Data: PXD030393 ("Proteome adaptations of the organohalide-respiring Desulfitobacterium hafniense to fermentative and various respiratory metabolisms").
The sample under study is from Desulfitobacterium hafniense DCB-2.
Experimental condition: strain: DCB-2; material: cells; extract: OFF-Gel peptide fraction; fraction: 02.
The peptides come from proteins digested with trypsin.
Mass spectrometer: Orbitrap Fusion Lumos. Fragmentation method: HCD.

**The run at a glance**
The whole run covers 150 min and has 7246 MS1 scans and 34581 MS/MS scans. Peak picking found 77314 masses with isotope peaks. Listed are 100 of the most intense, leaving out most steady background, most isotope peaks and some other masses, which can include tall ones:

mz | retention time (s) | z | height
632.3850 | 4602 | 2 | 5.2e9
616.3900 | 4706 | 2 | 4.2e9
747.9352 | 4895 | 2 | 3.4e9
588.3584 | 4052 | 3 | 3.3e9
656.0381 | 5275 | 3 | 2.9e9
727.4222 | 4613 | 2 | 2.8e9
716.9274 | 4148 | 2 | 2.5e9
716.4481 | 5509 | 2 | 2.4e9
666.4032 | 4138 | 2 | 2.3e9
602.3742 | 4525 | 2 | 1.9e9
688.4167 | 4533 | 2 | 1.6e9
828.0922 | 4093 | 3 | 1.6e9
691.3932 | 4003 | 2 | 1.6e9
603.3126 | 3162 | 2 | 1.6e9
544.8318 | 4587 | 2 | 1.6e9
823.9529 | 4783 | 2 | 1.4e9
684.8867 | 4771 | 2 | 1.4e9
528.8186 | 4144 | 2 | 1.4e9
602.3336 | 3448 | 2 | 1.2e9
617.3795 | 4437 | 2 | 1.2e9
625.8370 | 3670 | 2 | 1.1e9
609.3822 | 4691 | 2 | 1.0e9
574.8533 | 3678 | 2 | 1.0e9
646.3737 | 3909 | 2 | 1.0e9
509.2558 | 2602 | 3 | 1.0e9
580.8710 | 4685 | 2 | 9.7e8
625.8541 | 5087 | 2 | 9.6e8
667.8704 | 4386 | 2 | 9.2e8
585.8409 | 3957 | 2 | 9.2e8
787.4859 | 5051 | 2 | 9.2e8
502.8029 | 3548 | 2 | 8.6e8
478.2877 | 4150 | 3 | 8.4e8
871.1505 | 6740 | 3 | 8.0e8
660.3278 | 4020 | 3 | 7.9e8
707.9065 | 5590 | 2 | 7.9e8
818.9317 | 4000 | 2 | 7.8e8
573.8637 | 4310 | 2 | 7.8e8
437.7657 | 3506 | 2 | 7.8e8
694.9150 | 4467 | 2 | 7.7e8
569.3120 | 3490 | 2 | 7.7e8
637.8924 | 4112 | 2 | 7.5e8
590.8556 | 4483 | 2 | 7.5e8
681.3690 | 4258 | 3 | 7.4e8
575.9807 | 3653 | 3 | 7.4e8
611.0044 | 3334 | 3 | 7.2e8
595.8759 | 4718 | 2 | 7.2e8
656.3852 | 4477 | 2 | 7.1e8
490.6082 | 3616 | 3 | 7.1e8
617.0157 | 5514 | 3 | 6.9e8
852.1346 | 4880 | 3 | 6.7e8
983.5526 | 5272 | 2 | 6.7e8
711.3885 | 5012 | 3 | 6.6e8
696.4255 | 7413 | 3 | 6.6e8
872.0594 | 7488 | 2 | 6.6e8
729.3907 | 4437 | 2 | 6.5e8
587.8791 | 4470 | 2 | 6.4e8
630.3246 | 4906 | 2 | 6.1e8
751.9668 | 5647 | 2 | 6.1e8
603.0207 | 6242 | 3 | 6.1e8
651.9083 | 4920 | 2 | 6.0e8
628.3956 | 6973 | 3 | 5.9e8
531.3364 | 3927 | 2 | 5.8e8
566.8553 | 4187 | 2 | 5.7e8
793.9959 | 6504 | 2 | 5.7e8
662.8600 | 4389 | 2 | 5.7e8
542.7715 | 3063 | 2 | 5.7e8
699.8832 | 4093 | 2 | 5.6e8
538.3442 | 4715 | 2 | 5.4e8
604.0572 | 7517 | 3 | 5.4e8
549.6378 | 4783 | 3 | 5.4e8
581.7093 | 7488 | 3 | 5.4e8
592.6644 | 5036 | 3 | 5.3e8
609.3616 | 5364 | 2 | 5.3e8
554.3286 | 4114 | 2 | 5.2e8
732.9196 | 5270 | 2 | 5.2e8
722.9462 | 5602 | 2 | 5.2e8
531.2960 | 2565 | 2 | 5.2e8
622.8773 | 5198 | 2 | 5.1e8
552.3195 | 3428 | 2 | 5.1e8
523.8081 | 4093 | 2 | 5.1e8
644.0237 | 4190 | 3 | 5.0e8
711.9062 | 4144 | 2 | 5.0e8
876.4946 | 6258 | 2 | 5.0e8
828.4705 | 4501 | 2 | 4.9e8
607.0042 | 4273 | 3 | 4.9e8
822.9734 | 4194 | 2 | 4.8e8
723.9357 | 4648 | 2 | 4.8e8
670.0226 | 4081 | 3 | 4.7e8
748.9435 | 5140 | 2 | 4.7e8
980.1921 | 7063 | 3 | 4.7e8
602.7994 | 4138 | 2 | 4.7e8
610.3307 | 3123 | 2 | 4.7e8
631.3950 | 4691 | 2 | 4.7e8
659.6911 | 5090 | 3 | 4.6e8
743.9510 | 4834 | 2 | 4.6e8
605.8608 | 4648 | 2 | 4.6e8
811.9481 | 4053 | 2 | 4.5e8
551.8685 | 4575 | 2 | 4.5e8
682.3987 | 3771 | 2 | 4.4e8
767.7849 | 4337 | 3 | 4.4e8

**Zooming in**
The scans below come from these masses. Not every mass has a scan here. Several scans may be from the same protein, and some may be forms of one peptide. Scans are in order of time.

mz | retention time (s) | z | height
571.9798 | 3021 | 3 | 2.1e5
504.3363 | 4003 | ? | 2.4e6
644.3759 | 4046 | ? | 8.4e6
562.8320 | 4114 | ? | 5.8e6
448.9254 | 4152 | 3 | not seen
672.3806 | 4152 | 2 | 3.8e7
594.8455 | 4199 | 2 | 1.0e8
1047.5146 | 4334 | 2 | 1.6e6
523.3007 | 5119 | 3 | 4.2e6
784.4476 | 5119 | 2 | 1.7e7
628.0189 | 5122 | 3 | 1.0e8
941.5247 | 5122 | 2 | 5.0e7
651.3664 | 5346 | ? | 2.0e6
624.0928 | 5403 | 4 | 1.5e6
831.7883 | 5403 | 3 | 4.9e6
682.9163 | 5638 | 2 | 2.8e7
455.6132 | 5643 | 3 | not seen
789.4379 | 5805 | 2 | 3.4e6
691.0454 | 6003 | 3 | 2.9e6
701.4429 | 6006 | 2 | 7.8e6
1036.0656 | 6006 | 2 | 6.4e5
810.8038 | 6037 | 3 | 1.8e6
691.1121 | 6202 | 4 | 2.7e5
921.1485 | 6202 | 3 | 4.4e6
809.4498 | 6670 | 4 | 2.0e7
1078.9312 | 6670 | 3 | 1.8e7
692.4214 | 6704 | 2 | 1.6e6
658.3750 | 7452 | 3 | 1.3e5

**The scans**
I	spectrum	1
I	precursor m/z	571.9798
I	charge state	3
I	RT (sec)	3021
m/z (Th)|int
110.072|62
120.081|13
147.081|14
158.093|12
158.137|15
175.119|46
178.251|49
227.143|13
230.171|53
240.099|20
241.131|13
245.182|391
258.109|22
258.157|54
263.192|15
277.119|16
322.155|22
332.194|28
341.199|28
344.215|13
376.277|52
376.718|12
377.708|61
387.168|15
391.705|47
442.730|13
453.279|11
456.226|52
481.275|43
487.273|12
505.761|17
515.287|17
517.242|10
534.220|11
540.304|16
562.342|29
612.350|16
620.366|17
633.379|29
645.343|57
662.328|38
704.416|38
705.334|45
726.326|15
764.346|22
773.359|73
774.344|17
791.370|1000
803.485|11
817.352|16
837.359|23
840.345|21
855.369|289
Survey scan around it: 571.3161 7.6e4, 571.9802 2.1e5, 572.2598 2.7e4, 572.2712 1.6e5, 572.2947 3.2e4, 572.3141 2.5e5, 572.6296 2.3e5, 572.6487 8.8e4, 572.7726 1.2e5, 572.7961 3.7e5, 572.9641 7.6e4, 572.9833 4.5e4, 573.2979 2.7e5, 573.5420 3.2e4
Explained peaks: {"110.072": "Imm-H", "230.171": "intact tag", "376.277": "y1", "391.705": "b5(2+)", "456.226": "b6(2+)", "487.273": "b2", "505.761": "b7(2+)", "562.342": "y3", "633.379": "y4", "645.343": "b4", "704.416": "y5", "803.485": "y6"}
Possible peptides:
- [TMT6plex]-EQTGHEVAAAN[Deamidated]K[TMT6plex]	very likely, 85%

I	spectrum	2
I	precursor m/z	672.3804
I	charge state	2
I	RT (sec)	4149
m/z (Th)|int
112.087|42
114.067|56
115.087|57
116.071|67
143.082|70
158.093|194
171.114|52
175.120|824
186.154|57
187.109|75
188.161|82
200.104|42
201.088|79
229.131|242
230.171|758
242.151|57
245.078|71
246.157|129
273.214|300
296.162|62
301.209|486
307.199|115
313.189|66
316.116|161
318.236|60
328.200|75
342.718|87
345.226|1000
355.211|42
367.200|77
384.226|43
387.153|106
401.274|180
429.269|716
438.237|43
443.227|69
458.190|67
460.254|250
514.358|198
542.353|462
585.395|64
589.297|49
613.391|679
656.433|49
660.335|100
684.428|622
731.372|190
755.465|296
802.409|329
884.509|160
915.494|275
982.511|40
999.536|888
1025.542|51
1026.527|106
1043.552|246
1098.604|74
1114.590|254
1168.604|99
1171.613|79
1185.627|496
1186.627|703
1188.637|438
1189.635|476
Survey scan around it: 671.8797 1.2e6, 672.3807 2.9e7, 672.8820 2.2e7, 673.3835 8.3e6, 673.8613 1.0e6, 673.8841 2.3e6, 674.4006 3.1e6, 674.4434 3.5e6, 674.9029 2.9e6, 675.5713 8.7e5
Explained peaks: {"112.087": "Imm-R-NH3", "115.087": "AA-CO internal", "143.082": "AA internal", "158.093": "y1-NH3", "171.114": "VA internal", "175.120": "y1", "201.088": "AE internal", "229.131": "y2-NH3", "230.171": "intact tag", "242.151": "QL internal", "245.078": "ED internal", "246.157": "y2", "273.214": "a1", "301.209": "b1", "313.189": "QLA internal", "316.116": "AED internal", "328.200": "y3-NH3", "345.226": "y3", "384.226": "QLAA internal", "387.153": "AAED internal", "401.274": "a2", "429.269": "b2", "443.227": "y4-NH3", "460.254": "y4", "514.358": "a3", "542.353": "b3", "585.395": "a4", "589.297": "y5", "613.391": "b4", "656.433": "a5", "660.335": "y6", "684.428": "b5", "731.372": "y7", "755.465": "b6", "802.409": "y8", "884.509": "b7", "915.494": "y9", "982.511": "b8-NH3", "999.536": "b8", "1025.542": "y10-H2O", "1026.527": "y10-NH3", "1043.552": "y10", "1098.604": "b9"}
Possible peptides:
- [TMT6plex]-AQLAAAEDVAR	near certain, 99%

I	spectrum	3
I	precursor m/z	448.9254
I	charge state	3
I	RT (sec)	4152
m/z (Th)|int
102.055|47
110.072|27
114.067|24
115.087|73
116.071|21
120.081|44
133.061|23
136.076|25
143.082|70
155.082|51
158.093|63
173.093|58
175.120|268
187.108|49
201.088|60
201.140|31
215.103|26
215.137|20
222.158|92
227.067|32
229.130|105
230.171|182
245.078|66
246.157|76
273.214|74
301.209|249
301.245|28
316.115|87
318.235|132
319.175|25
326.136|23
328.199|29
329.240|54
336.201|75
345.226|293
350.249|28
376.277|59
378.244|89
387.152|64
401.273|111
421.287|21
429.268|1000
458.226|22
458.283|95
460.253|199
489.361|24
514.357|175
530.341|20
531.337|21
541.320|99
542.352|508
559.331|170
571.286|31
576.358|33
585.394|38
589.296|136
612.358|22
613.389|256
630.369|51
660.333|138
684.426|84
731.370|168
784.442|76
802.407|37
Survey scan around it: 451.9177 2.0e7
Explained peaks: {"102.055": "Imm-E", "115.087": "AA-CO internal", "143.082": "AA internal", "158.093": "y1-NH3", "173.093": "AE-CO internal", "175.120": "y1", "187.108": "DV-CO internal", "201.088": "AE internal", "215.103": "DV internal", "227.067": "ED-H2O internal", "229.130": "y2-NH3", "230.171": "intact tag", "245.078": "ED internal", "246.157": "y2", "273.214": "a1", "301.209": "b1", "316.115": "AED internal", "328.199": "y3-NH3", "345.226": "y3", "387.152": "AAED internal", "401.273": "a2", "429.268": "b2", "460.253": "y4", "514.357": "a3", "542.352": "b3", "571.286": "y5-H2O", "585.394": "a4", "589.296": "y5", "613.389": "b4", "660.333": "y6", "684.426": "b5", "731.370": "y7", "802.407": "y8"}
Possible peptides:
- [TMT6plex]-AQLAAAEDVAR picked at isotope +1	near certain, 99%

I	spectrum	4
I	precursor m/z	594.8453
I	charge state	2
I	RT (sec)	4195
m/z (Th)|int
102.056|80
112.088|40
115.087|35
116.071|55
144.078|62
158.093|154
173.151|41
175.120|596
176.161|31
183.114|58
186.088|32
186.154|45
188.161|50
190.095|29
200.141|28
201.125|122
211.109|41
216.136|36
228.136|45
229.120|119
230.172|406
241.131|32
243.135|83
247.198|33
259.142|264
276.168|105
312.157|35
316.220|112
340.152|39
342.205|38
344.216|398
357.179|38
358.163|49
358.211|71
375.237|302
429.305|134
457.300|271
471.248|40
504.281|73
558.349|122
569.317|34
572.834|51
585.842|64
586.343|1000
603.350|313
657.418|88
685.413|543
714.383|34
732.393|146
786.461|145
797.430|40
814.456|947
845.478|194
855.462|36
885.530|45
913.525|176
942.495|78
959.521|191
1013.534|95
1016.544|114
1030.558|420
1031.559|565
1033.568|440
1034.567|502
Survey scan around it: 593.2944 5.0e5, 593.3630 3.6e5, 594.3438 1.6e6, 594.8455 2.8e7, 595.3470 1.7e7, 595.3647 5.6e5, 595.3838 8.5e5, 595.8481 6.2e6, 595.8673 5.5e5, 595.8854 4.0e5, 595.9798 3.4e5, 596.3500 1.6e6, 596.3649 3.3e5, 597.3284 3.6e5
Explained peaks: {"102.056": "Imm-E", "112.088": "Imm-R-NH3", "158.093": "y1-NH3", "175.120": "y1", "183.114": "VT-H2O internal", "201.125": "VT internal", "211.109": "EV-H2O internal", "229.120": "EV internal", "230.172": "intact tag", "243.135": "LE internal", "259.142": "y2-NH3", "276.168": "y2", "316.220": "a1", "340.152": "EVE-H2O internal", "342.205": "LEV internal", "344.216": "b1", "358.163": "EVE internal", "358.211": "y3-NH3", "375.237": "y3", "429.305": "a2", "457.300": "b2", "471.248": "LEVE internal", "504.281": "y4", "558.349": "a3", "569.317": "b3-NH3", "585.842": "precursor-H2O(2+)", "586.343": "b3", "603.350": "y5", "657.418": "a4", "685.413": "b4", "714.383": "y6-H2O", "732.393": "y6", "786.461": "a5", "797.430": "b5-NH3", "814.456": "b5", "845.478": "y7", "885.530": "a6", "913.525": "b6"}
Possible peptides:
- [TMT6plex]-NLEVEVTR	near certain, 99%

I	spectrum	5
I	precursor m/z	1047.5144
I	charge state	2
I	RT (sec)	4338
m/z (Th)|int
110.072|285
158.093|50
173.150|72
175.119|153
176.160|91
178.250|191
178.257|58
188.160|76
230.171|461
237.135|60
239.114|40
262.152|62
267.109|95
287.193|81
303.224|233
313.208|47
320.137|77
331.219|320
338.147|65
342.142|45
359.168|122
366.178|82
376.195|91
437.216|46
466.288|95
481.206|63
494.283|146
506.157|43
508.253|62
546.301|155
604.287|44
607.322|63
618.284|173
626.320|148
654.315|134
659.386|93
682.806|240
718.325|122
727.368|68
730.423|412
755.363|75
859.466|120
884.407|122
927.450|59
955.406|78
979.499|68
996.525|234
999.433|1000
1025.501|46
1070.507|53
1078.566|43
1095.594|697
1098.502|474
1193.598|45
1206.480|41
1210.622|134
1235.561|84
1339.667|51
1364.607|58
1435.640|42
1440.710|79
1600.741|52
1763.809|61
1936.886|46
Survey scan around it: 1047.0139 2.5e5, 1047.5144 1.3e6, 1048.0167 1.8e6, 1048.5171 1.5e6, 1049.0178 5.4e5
Explained peaks: {"110.072": "Imm-H", "158.093": "y1-NH3", "175.119": "y1", "230.171": "intact tag", "237.135": "VH internal", "239.114": "HE-CO internal", "262.152": "y2", "267.109": "HE internal", "303.224": "a1", "320.137": "HEA-H2O internal", "331.219": "b1", "338.147": "HEA internal", "359.168": "y3-NH3", "366.178": "VHE internal", "376.195": "y3", "437.216": "VHEA internal", "466.288": "a2", "481.206": "EDVH internal", "494.283": "b2", "506.157": "C[Carbamidomethyl]TED internal", "546.301": "y5", "618.284": "b8(2+)", "626.320": "a3", "654.315": "b3", "659.386": "y6", "682.806": "b9(2+)", "718.325": "b10(2+)", "727.368": "a4", "730.423": "y7", "755.363": "b4", "859.466": "y8", "884.407": "b5", "979.499": "y9-NH3", "996.525": "y9", "999.433": "b6", "1070.507": "a7", "1078.566": "y10-NH3", "1095.594": "y10", "1098.502": "b7", "1193.598": "y11-NH3", "1210.622": "y11", "1235.561": "b8", "1339.667": "y12", "1364.607": "b9", "1435.640": "b10", "1440.710": "y13", "1600.741": "y14", "1763.809": "y15"}
Possible peptides:
- [TMT6plex]-TYC[Carbamidomethyl]TEDVHEALGINSR	near certain, 99%

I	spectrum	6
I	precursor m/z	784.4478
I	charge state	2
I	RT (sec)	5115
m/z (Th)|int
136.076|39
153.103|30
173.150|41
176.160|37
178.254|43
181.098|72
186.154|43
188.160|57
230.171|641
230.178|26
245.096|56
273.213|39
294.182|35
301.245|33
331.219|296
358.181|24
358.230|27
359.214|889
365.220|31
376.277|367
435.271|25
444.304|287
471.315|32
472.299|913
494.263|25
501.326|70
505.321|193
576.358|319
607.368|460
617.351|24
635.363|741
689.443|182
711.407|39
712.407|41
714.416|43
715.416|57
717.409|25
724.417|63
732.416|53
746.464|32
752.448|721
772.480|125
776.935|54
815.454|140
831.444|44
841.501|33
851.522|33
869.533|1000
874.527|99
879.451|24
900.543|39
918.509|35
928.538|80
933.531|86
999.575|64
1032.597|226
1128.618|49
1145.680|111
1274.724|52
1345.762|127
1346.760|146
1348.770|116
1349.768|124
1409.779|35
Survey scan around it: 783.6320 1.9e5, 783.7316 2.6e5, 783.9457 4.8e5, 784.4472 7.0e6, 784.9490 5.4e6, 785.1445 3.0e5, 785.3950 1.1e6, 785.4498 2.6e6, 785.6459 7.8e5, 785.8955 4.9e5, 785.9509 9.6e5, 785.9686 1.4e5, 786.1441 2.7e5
Explained peaks: {"136.076": "Imm-Y", "230.171": "intact tag", "245.096": "PM[Oxidation] internal", "331.219": "a1", "358.181": "PM[Oxidation]I internal", "359.214": "b1", "376.277": "y1", "444.304": "a2", "472.299": "b2", "505.321": "y2", "576.358": "y3", "607.368": "a3", "617.351": "b3-H2O", "635.363": "b3", "689.443": "y4", "732.416": "b4", "752.448": "precursor-CH4SO(2+)", "772.480": "y5-CH4SO", "815.454": "b5-CH4SO", "869.533": "y6-CH4SO", "879.451": "b5", "928.538": "b6-CH4SO", "933.531": "y6", "999.575": "b7-CH4SO", "1032.597": "y7-CH4SO", "1128.618": "b8-CH4SO", "1145.680": "y8-CH4SO"}
Possible peptides:
- [TMT6plex]-ELYPM[Oxidation]IAEK[TMT6plex]	near certain, 99%

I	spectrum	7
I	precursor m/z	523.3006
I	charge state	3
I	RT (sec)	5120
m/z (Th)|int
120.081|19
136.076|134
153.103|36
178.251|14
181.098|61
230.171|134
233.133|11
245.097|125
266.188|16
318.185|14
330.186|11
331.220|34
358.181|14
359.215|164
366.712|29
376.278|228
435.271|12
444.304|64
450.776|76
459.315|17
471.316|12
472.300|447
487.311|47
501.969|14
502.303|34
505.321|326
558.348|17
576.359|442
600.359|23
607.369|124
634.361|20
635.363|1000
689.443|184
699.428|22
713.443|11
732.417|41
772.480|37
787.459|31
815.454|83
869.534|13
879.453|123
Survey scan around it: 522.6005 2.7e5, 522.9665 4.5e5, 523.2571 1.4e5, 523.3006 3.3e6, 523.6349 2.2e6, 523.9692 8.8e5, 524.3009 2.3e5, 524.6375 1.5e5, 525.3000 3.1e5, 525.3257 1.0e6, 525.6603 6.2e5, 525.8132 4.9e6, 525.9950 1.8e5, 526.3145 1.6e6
Same neutral mass as scan 6, at another charge and at about the same time. Recurring here: that scan's b2, b3, b4, b5, y1, y2, y3 and y4.
Explained peaks: {"136.076": "Imm-Y", "230.171": "intact tag", "245.097": "PM[Oxidation] internal", "331.220": "a1", "358.181": "PM[Oxidation]I internal", "359.215": "b1", "376.278": "y1", "444.304": "a2", "472.300": "b2", "487.311": "y2-H2O", "501.969": "precursor-CH4SO(3+)", "505.321": "y2", "558.348": "y3-H2O", "576.359": "y3", "607.369": "a3", "635.363": "b3", "689.443": "y4", "732.417": "b4", "772.480": "y5-CH4SO", "815.454": "b5-CH4SO", "869.534": "y6-CH4SO", "879.453": "b5"}
Possible peptides:
- [TMT6plex]-ELYPM[Oxidation]IAEK[TMT6plex]	near certain, 99%

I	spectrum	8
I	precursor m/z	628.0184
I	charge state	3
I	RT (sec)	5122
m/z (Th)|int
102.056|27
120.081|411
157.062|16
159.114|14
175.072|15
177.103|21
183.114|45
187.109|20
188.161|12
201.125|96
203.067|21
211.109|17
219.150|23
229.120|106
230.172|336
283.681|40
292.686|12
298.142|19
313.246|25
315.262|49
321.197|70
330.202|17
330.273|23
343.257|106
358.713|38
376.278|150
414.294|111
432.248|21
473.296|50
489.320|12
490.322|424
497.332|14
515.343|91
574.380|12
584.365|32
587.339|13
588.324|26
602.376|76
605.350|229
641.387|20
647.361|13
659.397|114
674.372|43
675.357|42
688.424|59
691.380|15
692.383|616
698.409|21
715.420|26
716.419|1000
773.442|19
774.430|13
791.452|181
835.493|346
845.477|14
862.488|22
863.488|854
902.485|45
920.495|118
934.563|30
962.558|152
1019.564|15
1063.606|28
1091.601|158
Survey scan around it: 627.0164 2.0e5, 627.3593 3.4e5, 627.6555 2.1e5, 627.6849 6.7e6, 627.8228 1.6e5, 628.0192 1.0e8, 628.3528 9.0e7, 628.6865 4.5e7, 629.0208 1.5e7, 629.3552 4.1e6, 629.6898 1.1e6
Explained peaks: {"102.056": "Imm-E", "120.081": "Imm-F", "159.114": "VS-CO internal", "175.072": "SD-CO internal", "187.109": "VS internal", "201.125": "VE-CO internal", "203.067": "SD internal", "211.109": "VE-H2O internal", "229.120": "VE internal", "230.172": "intact tag", "315.262": "a1", "343.257": "b1", "376.278": "y1", "414.294": "b2", "473.296": "y2-NH3", "490.322": "y2", "497.332": "b3-H2O", "515.343": "b3", "574.380": "a4", "584.365": "b4-H2O", "587.339": "y3-H2O", "588.324": "y3-NH3", "602.376": "b4", "605.350": "y3", "641.387": "b5-H2O", "659.397": "b5", "674.372": "y4-H2O", "675.357": "y4-NH3", "688.424": "a6", "692.383": "y4", "698.409": "b6-H2O", "716.419": "b6", "773.442": "y5-H2O", "774.430": "y5-NH3", "791.452": "y5", "835.493": "a7", "845.477": "b7-H2O", "863.488": "b7", "902.485": "y6-H2O", "920.495": "y6", "934.563": "a8", "962.558": "b8", "1019.564": "y7", "1063.606": "a9", "1091.601": "b9"}
Possible peptides:
- [TMT6plex]-IATSGGFVEVSDNK[TMT6plex]	near certain, 99%

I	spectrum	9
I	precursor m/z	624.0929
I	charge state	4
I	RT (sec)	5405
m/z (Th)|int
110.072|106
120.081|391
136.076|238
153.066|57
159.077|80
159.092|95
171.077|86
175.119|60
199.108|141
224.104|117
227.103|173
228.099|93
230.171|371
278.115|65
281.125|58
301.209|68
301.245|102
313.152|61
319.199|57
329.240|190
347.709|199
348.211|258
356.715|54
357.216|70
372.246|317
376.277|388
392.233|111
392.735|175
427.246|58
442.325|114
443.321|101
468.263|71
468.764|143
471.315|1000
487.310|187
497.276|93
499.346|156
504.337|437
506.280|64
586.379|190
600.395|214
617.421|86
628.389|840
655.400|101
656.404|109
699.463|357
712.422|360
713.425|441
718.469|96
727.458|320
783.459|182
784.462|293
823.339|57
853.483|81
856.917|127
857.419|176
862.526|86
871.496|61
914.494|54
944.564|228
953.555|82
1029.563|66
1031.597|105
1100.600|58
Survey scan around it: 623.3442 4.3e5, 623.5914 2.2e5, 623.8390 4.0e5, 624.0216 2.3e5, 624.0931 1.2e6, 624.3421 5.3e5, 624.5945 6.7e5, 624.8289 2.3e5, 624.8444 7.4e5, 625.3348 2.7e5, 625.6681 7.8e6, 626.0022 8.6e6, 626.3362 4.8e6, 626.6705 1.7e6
Explained peaks: {"110.072": "Imm-H", "159.092": "Imm-W", "230.171": "intact tag", "301.245": "a1", "329.240": "b1", "376.277": "y1", "442.325": "b2", "487.310": "y2-NH3", "499.346": "b3", "504.337": "y2", "600.395": "y3-NH3", "617.421": "y3", "628.389": "b4", "699.463": "a5", "718.469": "y4", "727.458": "b5", "944.564": "y6", "953.555": "b7", "1031.597": "y7"}
Possible peptides:
- [TMT6plex]-VIGEVPEWEGHSPETLQK[TMT6plex]	near certain, 99%

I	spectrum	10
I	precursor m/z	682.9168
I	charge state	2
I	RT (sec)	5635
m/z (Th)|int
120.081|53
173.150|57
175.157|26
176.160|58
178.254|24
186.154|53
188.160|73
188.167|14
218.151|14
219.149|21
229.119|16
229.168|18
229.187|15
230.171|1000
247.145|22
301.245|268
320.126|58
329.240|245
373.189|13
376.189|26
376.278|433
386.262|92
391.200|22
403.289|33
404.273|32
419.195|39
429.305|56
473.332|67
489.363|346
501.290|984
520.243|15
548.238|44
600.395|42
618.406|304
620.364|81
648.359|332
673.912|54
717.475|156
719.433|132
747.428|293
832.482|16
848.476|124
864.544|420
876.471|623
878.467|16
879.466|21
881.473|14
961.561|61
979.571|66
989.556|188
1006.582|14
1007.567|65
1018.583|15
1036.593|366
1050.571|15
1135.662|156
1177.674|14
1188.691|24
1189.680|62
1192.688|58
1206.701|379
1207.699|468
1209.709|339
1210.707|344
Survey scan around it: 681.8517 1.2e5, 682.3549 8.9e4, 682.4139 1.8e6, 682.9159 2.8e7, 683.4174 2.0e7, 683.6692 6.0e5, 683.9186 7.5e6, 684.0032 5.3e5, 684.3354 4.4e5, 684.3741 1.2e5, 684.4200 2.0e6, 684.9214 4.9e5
Explained peaks: {"120.081": "Imm-F", "219.149": "FV-CO internal", "229.119": "VE internal", "230.171": "intact tag", "247.145": "FV internal", "301.245": "a1", "320.126": "GDF internal", "329.240": "b1", "376.189": "FVE internal", "376.278": "y1", "386.262": "b2", "419.195": "GDFV internal", "489.363": "y2", "501.290": "b3", "600.395": "y3-H2O", "618.406": "y3", "620.364": "a4", "648.359": "b4", "673.912": "precursor-H2O(2+)", "717.475": "y4", "719.433": "a5", "747.428": "b5", "848.476": "a6", "864.544": "y5", "876.471": "b6", "961.561": "y6-H2O", "979.571": "y6", "989.556": "b7", "1018.583": "y7-H2O", "1036.593": "y7"}
Possible peptides:
- [TMT6plex]-VGDFVEIK[TMT6plex]	near certain, 99%

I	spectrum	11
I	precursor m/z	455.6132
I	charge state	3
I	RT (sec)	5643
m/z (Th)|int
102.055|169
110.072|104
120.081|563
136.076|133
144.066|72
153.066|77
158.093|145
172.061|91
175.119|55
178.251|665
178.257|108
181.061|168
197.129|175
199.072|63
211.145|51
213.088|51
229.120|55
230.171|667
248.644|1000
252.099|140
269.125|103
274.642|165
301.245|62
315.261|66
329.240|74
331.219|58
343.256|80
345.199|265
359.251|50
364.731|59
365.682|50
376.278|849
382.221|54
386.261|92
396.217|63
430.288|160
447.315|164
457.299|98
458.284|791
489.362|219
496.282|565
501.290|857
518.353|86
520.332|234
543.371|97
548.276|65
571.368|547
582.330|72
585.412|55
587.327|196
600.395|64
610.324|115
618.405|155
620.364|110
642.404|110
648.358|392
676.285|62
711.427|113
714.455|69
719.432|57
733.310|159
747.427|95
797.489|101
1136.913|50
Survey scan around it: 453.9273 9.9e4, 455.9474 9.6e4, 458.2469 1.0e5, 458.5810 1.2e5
Same neutral mass as scan 10, at another charge and at about the same time. The peaks in common include that scan's b1, b2, b3, b4, b5, y1, y2 and y3.
Explained peaks: {"102.055": "Imm-E", "120.081": "Imm-F", "230.171": "intact tag", "301.245": "a1", "329.240": "b1", "359.251": "y1-NH3", "376.278": "y1", "386.261": "b2", "489.362": "y2", "501.290": "b3", "600.395": "y3-H2O", "618.405": "y3", "620.364": "a4", "648.358": "b4", "719.432": "a5", "747.427": "b5"}
Possible peptides:
- [TMT6plex]-VGDFVEIK[TMT6plex]	near certain, 99%

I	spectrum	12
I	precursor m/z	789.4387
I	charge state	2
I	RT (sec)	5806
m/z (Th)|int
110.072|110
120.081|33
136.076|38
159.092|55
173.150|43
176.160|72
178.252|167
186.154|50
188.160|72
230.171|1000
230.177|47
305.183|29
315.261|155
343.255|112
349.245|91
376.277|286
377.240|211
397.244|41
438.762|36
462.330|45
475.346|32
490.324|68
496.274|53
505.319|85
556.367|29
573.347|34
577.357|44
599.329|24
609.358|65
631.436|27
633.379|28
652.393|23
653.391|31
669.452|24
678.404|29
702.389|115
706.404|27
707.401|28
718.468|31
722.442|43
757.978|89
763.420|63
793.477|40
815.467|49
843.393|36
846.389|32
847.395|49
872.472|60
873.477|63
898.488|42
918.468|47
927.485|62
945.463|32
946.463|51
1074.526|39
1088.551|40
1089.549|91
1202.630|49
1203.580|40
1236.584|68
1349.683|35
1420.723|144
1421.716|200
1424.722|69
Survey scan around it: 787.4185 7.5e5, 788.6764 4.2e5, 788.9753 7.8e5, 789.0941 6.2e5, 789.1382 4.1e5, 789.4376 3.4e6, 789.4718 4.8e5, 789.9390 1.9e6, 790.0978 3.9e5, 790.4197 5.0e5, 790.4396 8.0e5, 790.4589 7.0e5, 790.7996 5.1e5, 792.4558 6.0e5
Explained peaks: {"120.081": "Imm-F", "136.076": "Imm-Y", "230.171": "intact tag", "349.245": "a1", "376.277": "y1", "377.240": "b1", "462.330": "a2", "490.324": "b2", "505.319": "y2", "577.357": "b3", "652.393": "y3", "678.404": "a4", "706.404": "b4", "763.420": "b5", "872.472": "y5", "873.477": "y5 isotope", "1088.551": "y7"}
Possible peptides:
- [TMT6plex]-FISEGYFEK[TMT6plex]	near certain, 99%

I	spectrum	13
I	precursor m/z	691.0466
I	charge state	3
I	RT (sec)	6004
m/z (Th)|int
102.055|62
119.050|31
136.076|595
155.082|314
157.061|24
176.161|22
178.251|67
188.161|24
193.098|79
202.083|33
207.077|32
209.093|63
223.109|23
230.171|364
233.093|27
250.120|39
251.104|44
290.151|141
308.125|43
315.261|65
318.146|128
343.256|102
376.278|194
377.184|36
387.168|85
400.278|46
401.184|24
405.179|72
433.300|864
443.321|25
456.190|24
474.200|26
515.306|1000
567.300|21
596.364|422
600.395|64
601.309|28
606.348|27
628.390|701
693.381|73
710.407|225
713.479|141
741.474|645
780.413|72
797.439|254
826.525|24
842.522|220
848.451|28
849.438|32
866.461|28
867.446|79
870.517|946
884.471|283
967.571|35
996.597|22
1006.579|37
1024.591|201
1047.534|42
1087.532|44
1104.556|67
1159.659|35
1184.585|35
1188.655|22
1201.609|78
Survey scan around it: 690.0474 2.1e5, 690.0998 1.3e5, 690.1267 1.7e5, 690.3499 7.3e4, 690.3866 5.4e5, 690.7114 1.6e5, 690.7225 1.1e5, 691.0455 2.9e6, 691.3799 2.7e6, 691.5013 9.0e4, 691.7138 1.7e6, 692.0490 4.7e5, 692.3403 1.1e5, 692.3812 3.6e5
Explained peaks: {"102.055": "Imm-E", "136.076": "Imm-Y", "155.082": "PG internal", "202.083": "SN internal", "223.109": "YS-CO internal", "230.171": "intact tag", "233.093": "YS-H2O internal", "251.104": "YS internal", "308.125": "GYS internal", "315.261": "a1", "318.146": "PGY internal", "343.256": "b1", "376.278": "y1", "400.278": "b2", "405.179": "PGYS internal", "433.300": "y2", "515.306": "b3", "596.364": "y3", "600.395": "a4", "601.309": "y9(2+)", "628.390": "b4", "693.381": "y4-NH3", "710.407": "y4", "713.479": "a5", "741.474": "b5", "780.413": "y5-NH3", "797.439": "y5", "842.522": "a6", "866.461": "y6-H2O", "867.446": "y6-NH3", "870.517": "b6", "884.471": "y6", "967.571": "b7", "996.597": "a8", "1006.579": "b8-H2O", "1024.591": "b8", "1047.534": "y7", "1087.532": "y8-NH3", "1104.556": "y8", "1184.585": "y9-NH3", "1201.609": "y9"}
Possible peptides:
- [TMT6plex]-IGDLLEPGYSSNYGK[TMT6plex]	near certain, 99%

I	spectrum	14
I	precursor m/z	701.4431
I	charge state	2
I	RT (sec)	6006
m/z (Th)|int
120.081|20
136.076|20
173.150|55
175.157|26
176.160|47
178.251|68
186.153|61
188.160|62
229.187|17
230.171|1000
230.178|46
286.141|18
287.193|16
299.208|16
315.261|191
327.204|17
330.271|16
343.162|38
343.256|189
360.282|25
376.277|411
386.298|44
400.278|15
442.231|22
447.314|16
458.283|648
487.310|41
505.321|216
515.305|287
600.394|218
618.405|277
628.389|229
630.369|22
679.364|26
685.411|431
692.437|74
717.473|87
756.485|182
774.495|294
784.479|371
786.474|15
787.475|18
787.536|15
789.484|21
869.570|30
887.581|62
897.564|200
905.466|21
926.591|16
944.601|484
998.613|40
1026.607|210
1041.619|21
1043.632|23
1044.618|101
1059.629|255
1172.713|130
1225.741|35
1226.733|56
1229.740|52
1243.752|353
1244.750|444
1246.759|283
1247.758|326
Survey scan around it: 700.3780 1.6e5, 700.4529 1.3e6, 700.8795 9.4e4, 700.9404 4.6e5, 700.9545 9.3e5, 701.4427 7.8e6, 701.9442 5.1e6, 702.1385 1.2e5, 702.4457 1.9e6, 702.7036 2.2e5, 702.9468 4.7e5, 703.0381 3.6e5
Explained peaks: {"230.171": "intact tag", "286.141": "DGL internal", "315.261": "a1", "327.204": "GLGV internal", "343.162": "DGLG internal", "343.256": "b1", "376.277": "y1", "458.283": "b2", "487.310": "a3", "505.321": "y2", "515.305": "b3", "600.394": "y3-H2O", "618.405": "y3", "628.389": "b4", "685.411": "b5", "692.437": "precursor-H2O(2+)", "717.473": "y4", "756.485": "y5-H2O", "774.495": "y5", "784.479": "b6", "869.570": "y6-H2O", "887.581": "y6", "897.564": "b7", "926.591": "y7-H2O", "944.601": "y7", "998.613": "a8", "1026.607": "b8", "1041.619": "y8-H2O", "1059.629": "y8"}
Possible peptides:
- [TMT6plex]-LDGLGVLEK[TMT6plex]	near certain, 99%

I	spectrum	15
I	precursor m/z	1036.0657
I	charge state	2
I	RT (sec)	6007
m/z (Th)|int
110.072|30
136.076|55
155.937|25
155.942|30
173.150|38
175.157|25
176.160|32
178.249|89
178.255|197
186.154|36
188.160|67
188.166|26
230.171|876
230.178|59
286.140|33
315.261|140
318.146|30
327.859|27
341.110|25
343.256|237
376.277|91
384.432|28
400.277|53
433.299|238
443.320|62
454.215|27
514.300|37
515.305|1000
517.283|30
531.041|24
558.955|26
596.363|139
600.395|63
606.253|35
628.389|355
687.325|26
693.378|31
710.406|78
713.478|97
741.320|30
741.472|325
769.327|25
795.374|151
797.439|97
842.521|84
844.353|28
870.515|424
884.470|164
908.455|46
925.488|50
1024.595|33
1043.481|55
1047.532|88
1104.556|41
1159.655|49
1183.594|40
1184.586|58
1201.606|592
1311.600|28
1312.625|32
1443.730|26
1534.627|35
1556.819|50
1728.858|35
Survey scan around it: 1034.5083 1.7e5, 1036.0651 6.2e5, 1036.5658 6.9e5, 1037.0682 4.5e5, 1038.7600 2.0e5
Same neutral mass as scan 13, at another charge and at about the same time. Recurring here: scan 13's y2, y3, y4, y5, y6, y7, y8 and y9.
Explained peaks: {"136.076": "Imm-Y", "230.171": "intact tag", "286.140": "GDL internal", "315.261": "a1", "318.146": "PGY internal", "343.256": "b1", "376.277": "y1", "400.277": "b2", "433.299": "y2", "515.305": "b3", "596.363": "y3", "600.395": "a4", "606.253": "PGYSSN internal", "628.389": "b4", "693.378": "y4-NH3", "710.406": "y4", "713.478": "a5", "741.472": "b5", "797.439": "y5", "842.521": "a6", "870.515": "b6", "884.470": "y6", "1024.595": "b8", "1047.532": "y7", "1104.556": "y8", "1183.594": "y9-H2O", "1184.586": "y9-NH3", "1201.606": "y9", "1443.730": "y11", "1556.819": "y12", "1728.858": "y14"}
Possible peptides:
- [TMT6plex]-IGDLLEPGYSSNYGK[TMT6plex]	near certain, 99%

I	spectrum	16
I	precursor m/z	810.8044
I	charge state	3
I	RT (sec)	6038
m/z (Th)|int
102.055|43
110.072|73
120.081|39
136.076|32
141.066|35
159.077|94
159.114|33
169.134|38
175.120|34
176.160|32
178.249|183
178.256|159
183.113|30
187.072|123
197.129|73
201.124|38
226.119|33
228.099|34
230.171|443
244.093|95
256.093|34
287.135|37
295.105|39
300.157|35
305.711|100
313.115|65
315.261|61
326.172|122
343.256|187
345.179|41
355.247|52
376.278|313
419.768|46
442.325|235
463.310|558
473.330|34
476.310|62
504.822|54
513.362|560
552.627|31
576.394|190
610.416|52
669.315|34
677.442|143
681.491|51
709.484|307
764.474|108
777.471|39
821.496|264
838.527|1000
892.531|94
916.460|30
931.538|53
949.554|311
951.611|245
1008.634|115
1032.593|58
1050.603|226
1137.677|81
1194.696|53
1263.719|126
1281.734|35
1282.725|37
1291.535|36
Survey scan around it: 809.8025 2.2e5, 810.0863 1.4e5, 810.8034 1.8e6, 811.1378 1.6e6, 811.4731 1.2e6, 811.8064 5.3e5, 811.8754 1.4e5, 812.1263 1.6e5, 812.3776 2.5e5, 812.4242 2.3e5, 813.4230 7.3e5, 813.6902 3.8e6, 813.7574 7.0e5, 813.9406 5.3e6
Explained peaks: {"102.055": "Imm-E", "141.066": "TG-H2O internal", "159.077": "TG internal", "169.134": "PV-CO internal", "183.113": "VT-H2O internal", "187.072": "GE internal", "197.129": "PV internal", "201.124": "VT internal", "230.171": "intact tag", "244.093": "GEG internal", "287.135": "TGAG internal", "300.157": "EIG internal", "315.261": "a1", "326.172": "PVE internal", "343.256": "b1", "345.179": "GSVT internal", "376.278": "y1", "442.325": "b2", "463.310": "y2", "513.362": "b3", "576.394": "y3", "610.416": "b4", "677.442": "y4", "681.491": "a5", "709.484": "b5", "764.474": "y5", "821.496": "y6", "838.527": "b6", "892.531": "y7", "931.538": "y8-H2O", "949.554": "y8", "951.611": "b7", "1008.634": "b8", "1032.593": "y9-H2O", "1050.603": "y9", "1137.677": "b9", "1194.696": "b10", "1263.719": "b11-H2O", "1281.734": "b11"}
Possible peptides:
- [TMT6plex]-LVAPVEIGEGSVTGAGSTISK[TMT6plex]	near certain, 99%

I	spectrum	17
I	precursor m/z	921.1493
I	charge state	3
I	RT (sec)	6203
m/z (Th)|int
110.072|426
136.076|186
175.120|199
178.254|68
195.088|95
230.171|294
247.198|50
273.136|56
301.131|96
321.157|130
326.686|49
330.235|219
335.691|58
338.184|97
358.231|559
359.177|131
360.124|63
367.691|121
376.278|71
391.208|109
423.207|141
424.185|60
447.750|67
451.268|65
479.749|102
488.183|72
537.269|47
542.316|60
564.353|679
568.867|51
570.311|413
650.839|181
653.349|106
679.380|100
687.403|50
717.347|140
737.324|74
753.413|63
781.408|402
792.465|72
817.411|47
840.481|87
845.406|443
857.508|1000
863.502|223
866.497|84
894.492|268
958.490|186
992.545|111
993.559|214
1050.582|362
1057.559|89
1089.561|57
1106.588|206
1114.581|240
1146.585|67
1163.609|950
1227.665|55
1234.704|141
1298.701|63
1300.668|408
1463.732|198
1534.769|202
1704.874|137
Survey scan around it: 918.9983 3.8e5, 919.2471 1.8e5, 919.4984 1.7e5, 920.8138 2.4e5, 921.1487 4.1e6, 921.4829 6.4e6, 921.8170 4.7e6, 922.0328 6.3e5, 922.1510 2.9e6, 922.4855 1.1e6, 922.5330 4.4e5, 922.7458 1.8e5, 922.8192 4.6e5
Explained peaks: {"110.072": "Imm-H", "136.076": "Imm-Y", "175.120": "y1", "195.088": "HG internal", "230.171": "intact tag", "273.136": "YH-CO internal", "301.131": "YH internal", "321.157": "y2-NH3", "330.235": "a1", "338.184": "y2", "358.231": "b1", "360.124": "PDM[Oxidation] internal", "451.268": "y3", "488.183": "PDM[Oxidation]Q internal", "542.316": "a3", "564.353": "y4", "570.311": "b3", "650.839": "y11(2+)", "653.349": "b4-CH4SO", "679.380": "y5", "717.347": "b4", "781.408": "b5-CH4SO", "792.465": "y6", "817.411": "a5", "845.406": "b5", "863.502": "y7", "894.492": "b6-CH4SO", "958.490": "b6", "992.545": "y8", "993.559": "b7-CH4SO", "1050.582": "b8-CH4SO", "1057.559": "b7", "1089.561": "y9-NH3", "1106.588": "y9", "1114.581": "b8", "1146.585": "y10-NH3", "1163.609": "y10", "1227.665": "b9", "1234.704": "b10-CH4SO", "1298.701": "b10", "1300.668": "y11", "1463.732": "y12", "1534.769": "y13", "1704.874": "y15"}
Possible peptides:
- [TMT6plex]-QPDM[Oxidation]QLVGIAYHGNEALDLIYR	near certain, 99%

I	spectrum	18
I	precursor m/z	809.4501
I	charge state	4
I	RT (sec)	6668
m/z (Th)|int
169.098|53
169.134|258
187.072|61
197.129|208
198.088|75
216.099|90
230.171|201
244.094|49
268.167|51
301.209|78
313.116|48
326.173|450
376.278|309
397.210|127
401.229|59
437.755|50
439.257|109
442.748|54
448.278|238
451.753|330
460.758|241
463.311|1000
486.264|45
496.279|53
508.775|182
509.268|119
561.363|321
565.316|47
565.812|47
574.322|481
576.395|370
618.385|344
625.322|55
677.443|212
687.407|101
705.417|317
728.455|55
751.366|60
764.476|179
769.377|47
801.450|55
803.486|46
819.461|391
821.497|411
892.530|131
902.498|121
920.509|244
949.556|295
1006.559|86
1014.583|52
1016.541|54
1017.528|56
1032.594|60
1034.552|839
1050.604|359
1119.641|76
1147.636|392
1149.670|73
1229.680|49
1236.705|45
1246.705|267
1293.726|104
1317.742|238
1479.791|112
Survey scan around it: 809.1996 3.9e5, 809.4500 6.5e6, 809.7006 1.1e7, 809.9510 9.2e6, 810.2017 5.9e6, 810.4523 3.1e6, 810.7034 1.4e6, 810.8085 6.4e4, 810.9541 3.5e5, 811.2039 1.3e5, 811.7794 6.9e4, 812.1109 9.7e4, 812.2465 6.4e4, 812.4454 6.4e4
Compared with scan 16, the neutral mass is about 804.38 Da heavier. The peaks in common include scan 16's y2, y3, y4, y5, y6, y7, y8 and y9. Moved by the same mass: that scan's b1 to 1147.636 (b9 here), b2 to 1246.705 (b10 here), b3 to 1317.742 (b11 here).
Explained peaks: {"169.098": "AP internal", "169.134": "PV-CO internal", "187.072": "GE internal", "197.129": "PV internal", "198.088": "NT-H2O internal", "216.099": "NT internal", "230.171": "intact tag", "244.094": "GEG internal", "268.167": "VAP internal", "301.209": "b1", "326.173": "PVE internal", "376.278": "y1", "397.210": "APVE internal", "439.257": "PVEI internal", "448.278": "b2", "463.311": "y2", "496.279": "PVEIG internal", "561.363": "b3", "576.395": "y3", "618.385": "b4", "625.322": "PVEIGE internal", "677.443": "y4", "687.407": "b5-H2O", "705.417": "b5", "764.476": "y5", "801.450": "b6-H2O", "803.486": "y6-H2O", "819.461": "b6", "821.497": "y6", "892.530": "y7", "902.498": "b7-H2O", "920.509": "b7", "949.556": "y8", "1006.559": "a8", "1016.541": "b8-H2O", "1017.528": "b8-NH3", "1032.594": "y9-H2O", "1034.552": "b8", "1050.604": "y9", "1119.641": "a9", "1147.636": "b9", "1149.670": "y10", "1229.680": "b10-NH3", "1236.705": "y11", "1246.705": "b10", "1293.726": "y12", "1317.742": "b11", "1479.791": "y14"}
Possible peptides:
- [TMT6plex]-AFLGSNTNLVAPVEIGEGSVTGAGSTISK[TMT6plex]	near certain, 99%

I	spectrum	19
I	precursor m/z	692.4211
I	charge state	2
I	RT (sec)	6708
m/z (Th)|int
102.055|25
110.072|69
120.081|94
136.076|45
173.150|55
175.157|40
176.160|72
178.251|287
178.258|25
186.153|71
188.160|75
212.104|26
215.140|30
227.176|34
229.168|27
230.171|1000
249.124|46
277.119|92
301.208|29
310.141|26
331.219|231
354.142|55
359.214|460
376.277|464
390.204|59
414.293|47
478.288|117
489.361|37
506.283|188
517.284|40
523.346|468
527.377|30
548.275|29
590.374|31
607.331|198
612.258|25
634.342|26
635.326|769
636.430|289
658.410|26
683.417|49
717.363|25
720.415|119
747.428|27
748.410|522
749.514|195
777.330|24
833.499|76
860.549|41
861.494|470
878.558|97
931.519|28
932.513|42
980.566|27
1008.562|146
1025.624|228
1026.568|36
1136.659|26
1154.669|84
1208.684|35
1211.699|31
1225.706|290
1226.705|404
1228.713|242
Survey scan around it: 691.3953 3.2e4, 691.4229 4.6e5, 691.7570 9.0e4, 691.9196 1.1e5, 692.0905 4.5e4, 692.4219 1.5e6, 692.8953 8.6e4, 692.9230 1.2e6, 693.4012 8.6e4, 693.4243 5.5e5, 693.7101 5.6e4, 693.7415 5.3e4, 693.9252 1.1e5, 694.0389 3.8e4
Explained peaks: {"102.055": "Imm-E", "120.081": "Imm-F", "227.176": "LL internal", "230.171": "intact tag", "249.124": "FE-CO internal", "277.119": "FE internal", "331.219": "a1", "359.214": "b1", "376.277": "y1", "390.204": "FEL internal", "478.288": "a2", "506.283": "b2", "523.346": "y2", "607.331": "a3", "635.326": "b3", "636.430": "y3", "683.417": "precursor-H2O(2+)", "720.415": "a4", "748.410": "b4", "749.514": "y4", "833.499": "a5", "860.549": "y5-H2O", "861.494": "b5", "878.558": "y5", "980.566": "a6", "1008.562": "b6", "1025.624": "y6"}
Possible peptides:
- [TMT6plex]-EFELLFK[TMT6plex]	near certain, 99%

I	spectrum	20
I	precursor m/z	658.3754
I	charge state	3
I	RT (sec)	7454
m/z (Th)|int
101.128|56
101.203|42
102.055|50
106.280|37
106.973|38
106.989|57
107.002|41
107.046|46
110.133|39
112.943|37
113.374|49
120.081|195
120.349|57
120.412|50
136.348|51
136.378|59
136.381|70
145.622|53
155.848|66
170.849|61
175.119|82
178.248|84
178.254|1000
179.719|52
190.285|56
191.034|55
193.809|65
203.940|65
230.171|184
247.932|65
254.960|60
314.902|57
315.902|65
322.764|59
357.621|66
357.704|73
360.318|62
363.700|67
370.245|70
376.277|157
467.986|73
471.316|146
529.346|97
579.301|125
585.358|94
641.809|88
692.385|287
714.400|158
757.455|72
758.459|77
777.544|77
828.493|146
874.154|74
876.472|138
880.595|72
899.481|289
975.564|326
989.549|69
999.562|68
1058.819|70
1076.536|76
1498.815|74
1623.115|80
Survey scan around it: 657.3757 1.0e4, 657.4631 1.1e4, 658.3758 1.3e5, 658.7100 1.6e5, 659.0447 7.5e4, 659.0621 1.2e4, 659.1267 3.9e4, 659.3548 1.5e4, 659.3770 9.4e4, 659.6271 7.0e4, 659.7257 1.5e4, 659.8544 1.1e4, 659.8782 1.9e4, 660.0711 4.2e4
Explained peaks: {"102.055": "Imm-E", "120.081": "Imm-F", "175.119": "y1", "230.171": "intact tag", "370.245": "y3-NH3", "471.316": "b3", "529.346": "y5", "585.358": "b4", "714.400": "b5", "757.455": "y7", "828.493": "y8", "899.481": "b8", "975.564": "y9"}
Possible peptides:
- [TMT6plex]-AAVNEAGGVFADIAALVR	near certain, 99%

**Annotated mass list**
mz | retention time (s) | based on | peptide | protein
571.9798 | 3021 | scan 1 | [TMT6plex]-EQTGHEVAAAN[Deamidated]K[TMT6plex] | Methyl-accepting chemotaxis sensory transducer (B8FRN0)
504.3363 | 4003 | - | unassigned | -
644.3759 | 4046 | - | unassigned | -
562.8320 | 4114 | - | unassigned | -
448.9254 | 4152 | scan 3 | [TMT6plex]-AQLAAAEDVAR picked at isotope +1 | glmU
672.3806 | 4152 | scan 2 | [TMT6plex]-AQLAAAEDVAR | glmU
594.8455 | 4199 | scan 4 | [TMT6plex]-NLEVEVTR | Stage 0 sporulation protein A homolog (B8FQ38)
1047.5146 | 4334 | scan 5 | [TMT6plex]-TYC[Carbamidomethyl]TEDVHEALGINSR | glmU
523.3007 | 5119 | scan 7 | [TMT6plex]-ELYPM[Oxidation]IAEK[TMT6plex] | Stage 0 sporulation protein A homolog (B8FQ38)
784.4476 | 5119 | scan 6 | [TMT6plex]-ELYPM[Oxidation]IAEK[TMT6plex] | Stage 0 sporulation protein A homolog (B8FQ38)
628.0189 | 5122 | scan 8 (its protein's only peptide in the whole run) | [TMT6plex]-IATSGGFVEVSDNK[TMT6plex] | atpC (rests on one peptide)
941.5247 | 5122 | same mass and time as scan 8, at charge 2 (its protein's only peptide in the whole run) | [TMT6plex]-IATSGGFVEVSDNK[TMT6plex] | atpC (rests on one peptide)
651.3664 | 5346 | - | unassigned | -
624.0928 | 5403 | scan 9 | [TMT6plex]-VIGEVPEWEGHSPETLQK[TMT6plex] | Rifampin ADP-ribosylating transferase (B8FW58)
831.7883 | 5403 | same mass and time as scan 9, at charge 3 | [TMT6plex]-VIGEVPEWEGHSPETLQK[TMT6plex] | Rifampin ADP-ribosylating transferase (B8FW58)
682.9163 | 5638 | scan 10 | [TMT6plex]-VGDFVEIK[TMT6plex] | glmU
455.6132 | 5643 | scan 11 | [TMT6plex]-VGDFVEIK[TMT6plex] | glmU
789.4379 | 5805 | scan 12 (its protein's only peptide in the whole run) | [TMT6plex]-FISEGYFEK[TMT6plex] | Transcriptional regulator, GntR family with aminotransferase domain (B8FZR2) (rests on one peptide)
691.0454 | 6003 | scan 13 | [TMT6plex]-IGDLLEPGYSSNYGK[TMT6plex] | Rifampin ADP-ribosylating transferase (B8FW58)
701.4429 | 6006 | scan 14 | [TMT6plex]-LDGLGVLEK[TMT6plex] | Stage 0 sporulation protein A homolog (B8FQ38)
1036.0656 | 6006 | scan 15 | [TMT6plex]-IGDLLEPGYSSNYGK[TMT6plex] | Rifampin ADP-ribosylating transferase (B8FW58)
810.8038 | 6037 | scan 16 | [TMT6plex]-LVAPVEIGEGSVTGAGSTISK[TMT6plex] | glmU
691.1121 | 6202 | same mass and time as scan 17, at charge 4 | [TMT6plex]-QPDM[Oxidation]QLVGIAYHGNEALDLIYR | Stage 0 sporulation protein A homolog (B8FQ38)
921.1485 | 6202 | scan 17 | [TMT6plex]-QPDM[Oxidation]QLVGIAYHGNEALDLIYR | Stage 0 sporulation protein A homolog (B8FQ38)
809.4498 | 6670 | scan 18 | [TMT6plex]-AFLGSNTNLVAPVEIGEGSVTGAGSTISK[TMT6plex] | glmU
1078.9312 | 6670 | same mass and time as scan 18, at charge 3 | [TMT6plex]-AFLGSNTNLVAPVEIGEGSVTGAGSTISK[TMT6plex] | glmU
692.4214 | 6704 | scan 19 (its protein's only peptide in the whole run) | [TMT6plex]-EFELLFK[TMT6plex] | Heme response regulator HssR (B8FPX2) (rests on one peptide)
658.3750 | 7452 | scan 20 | [TMT6plex]-AAVNEAGGVFADIAALVR | Methyl-accepting chemotaxis sensory transducer (B8FRN0)

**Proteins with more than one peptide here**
- Scans 1 and 20: 2 peptides of Methyl-accepting chemotaxis sensory transducer (Dhaf_3774, B8FRN0). These scans cover residues 172-183 and 475-492 of its 574 residues.
- Scans 2, 3, 5, 10, 11, 16 and 18: 5 peptides of Bifunctional protein GlmU (glmU, B8FY55). These scans cover residues 213-239, 342-349 and 399-427 of its 453 residues.
- Scans 4, 6, 7, 14 and 17: 4 peptides of Stage 0 sporulation protein A homolog (Dhaf_3481, B8FQ38). These scans cover residues 27-48, 63-71, 158-165 and 202-210 of its 272 residues.
- Scans 9, 13 and 15: 2 peptides of Rifampin ADP-ribosylating transferase (Dhaf_2644, B8FW58). These scans cover residues 23-37 and 104-121 of its 139 residues.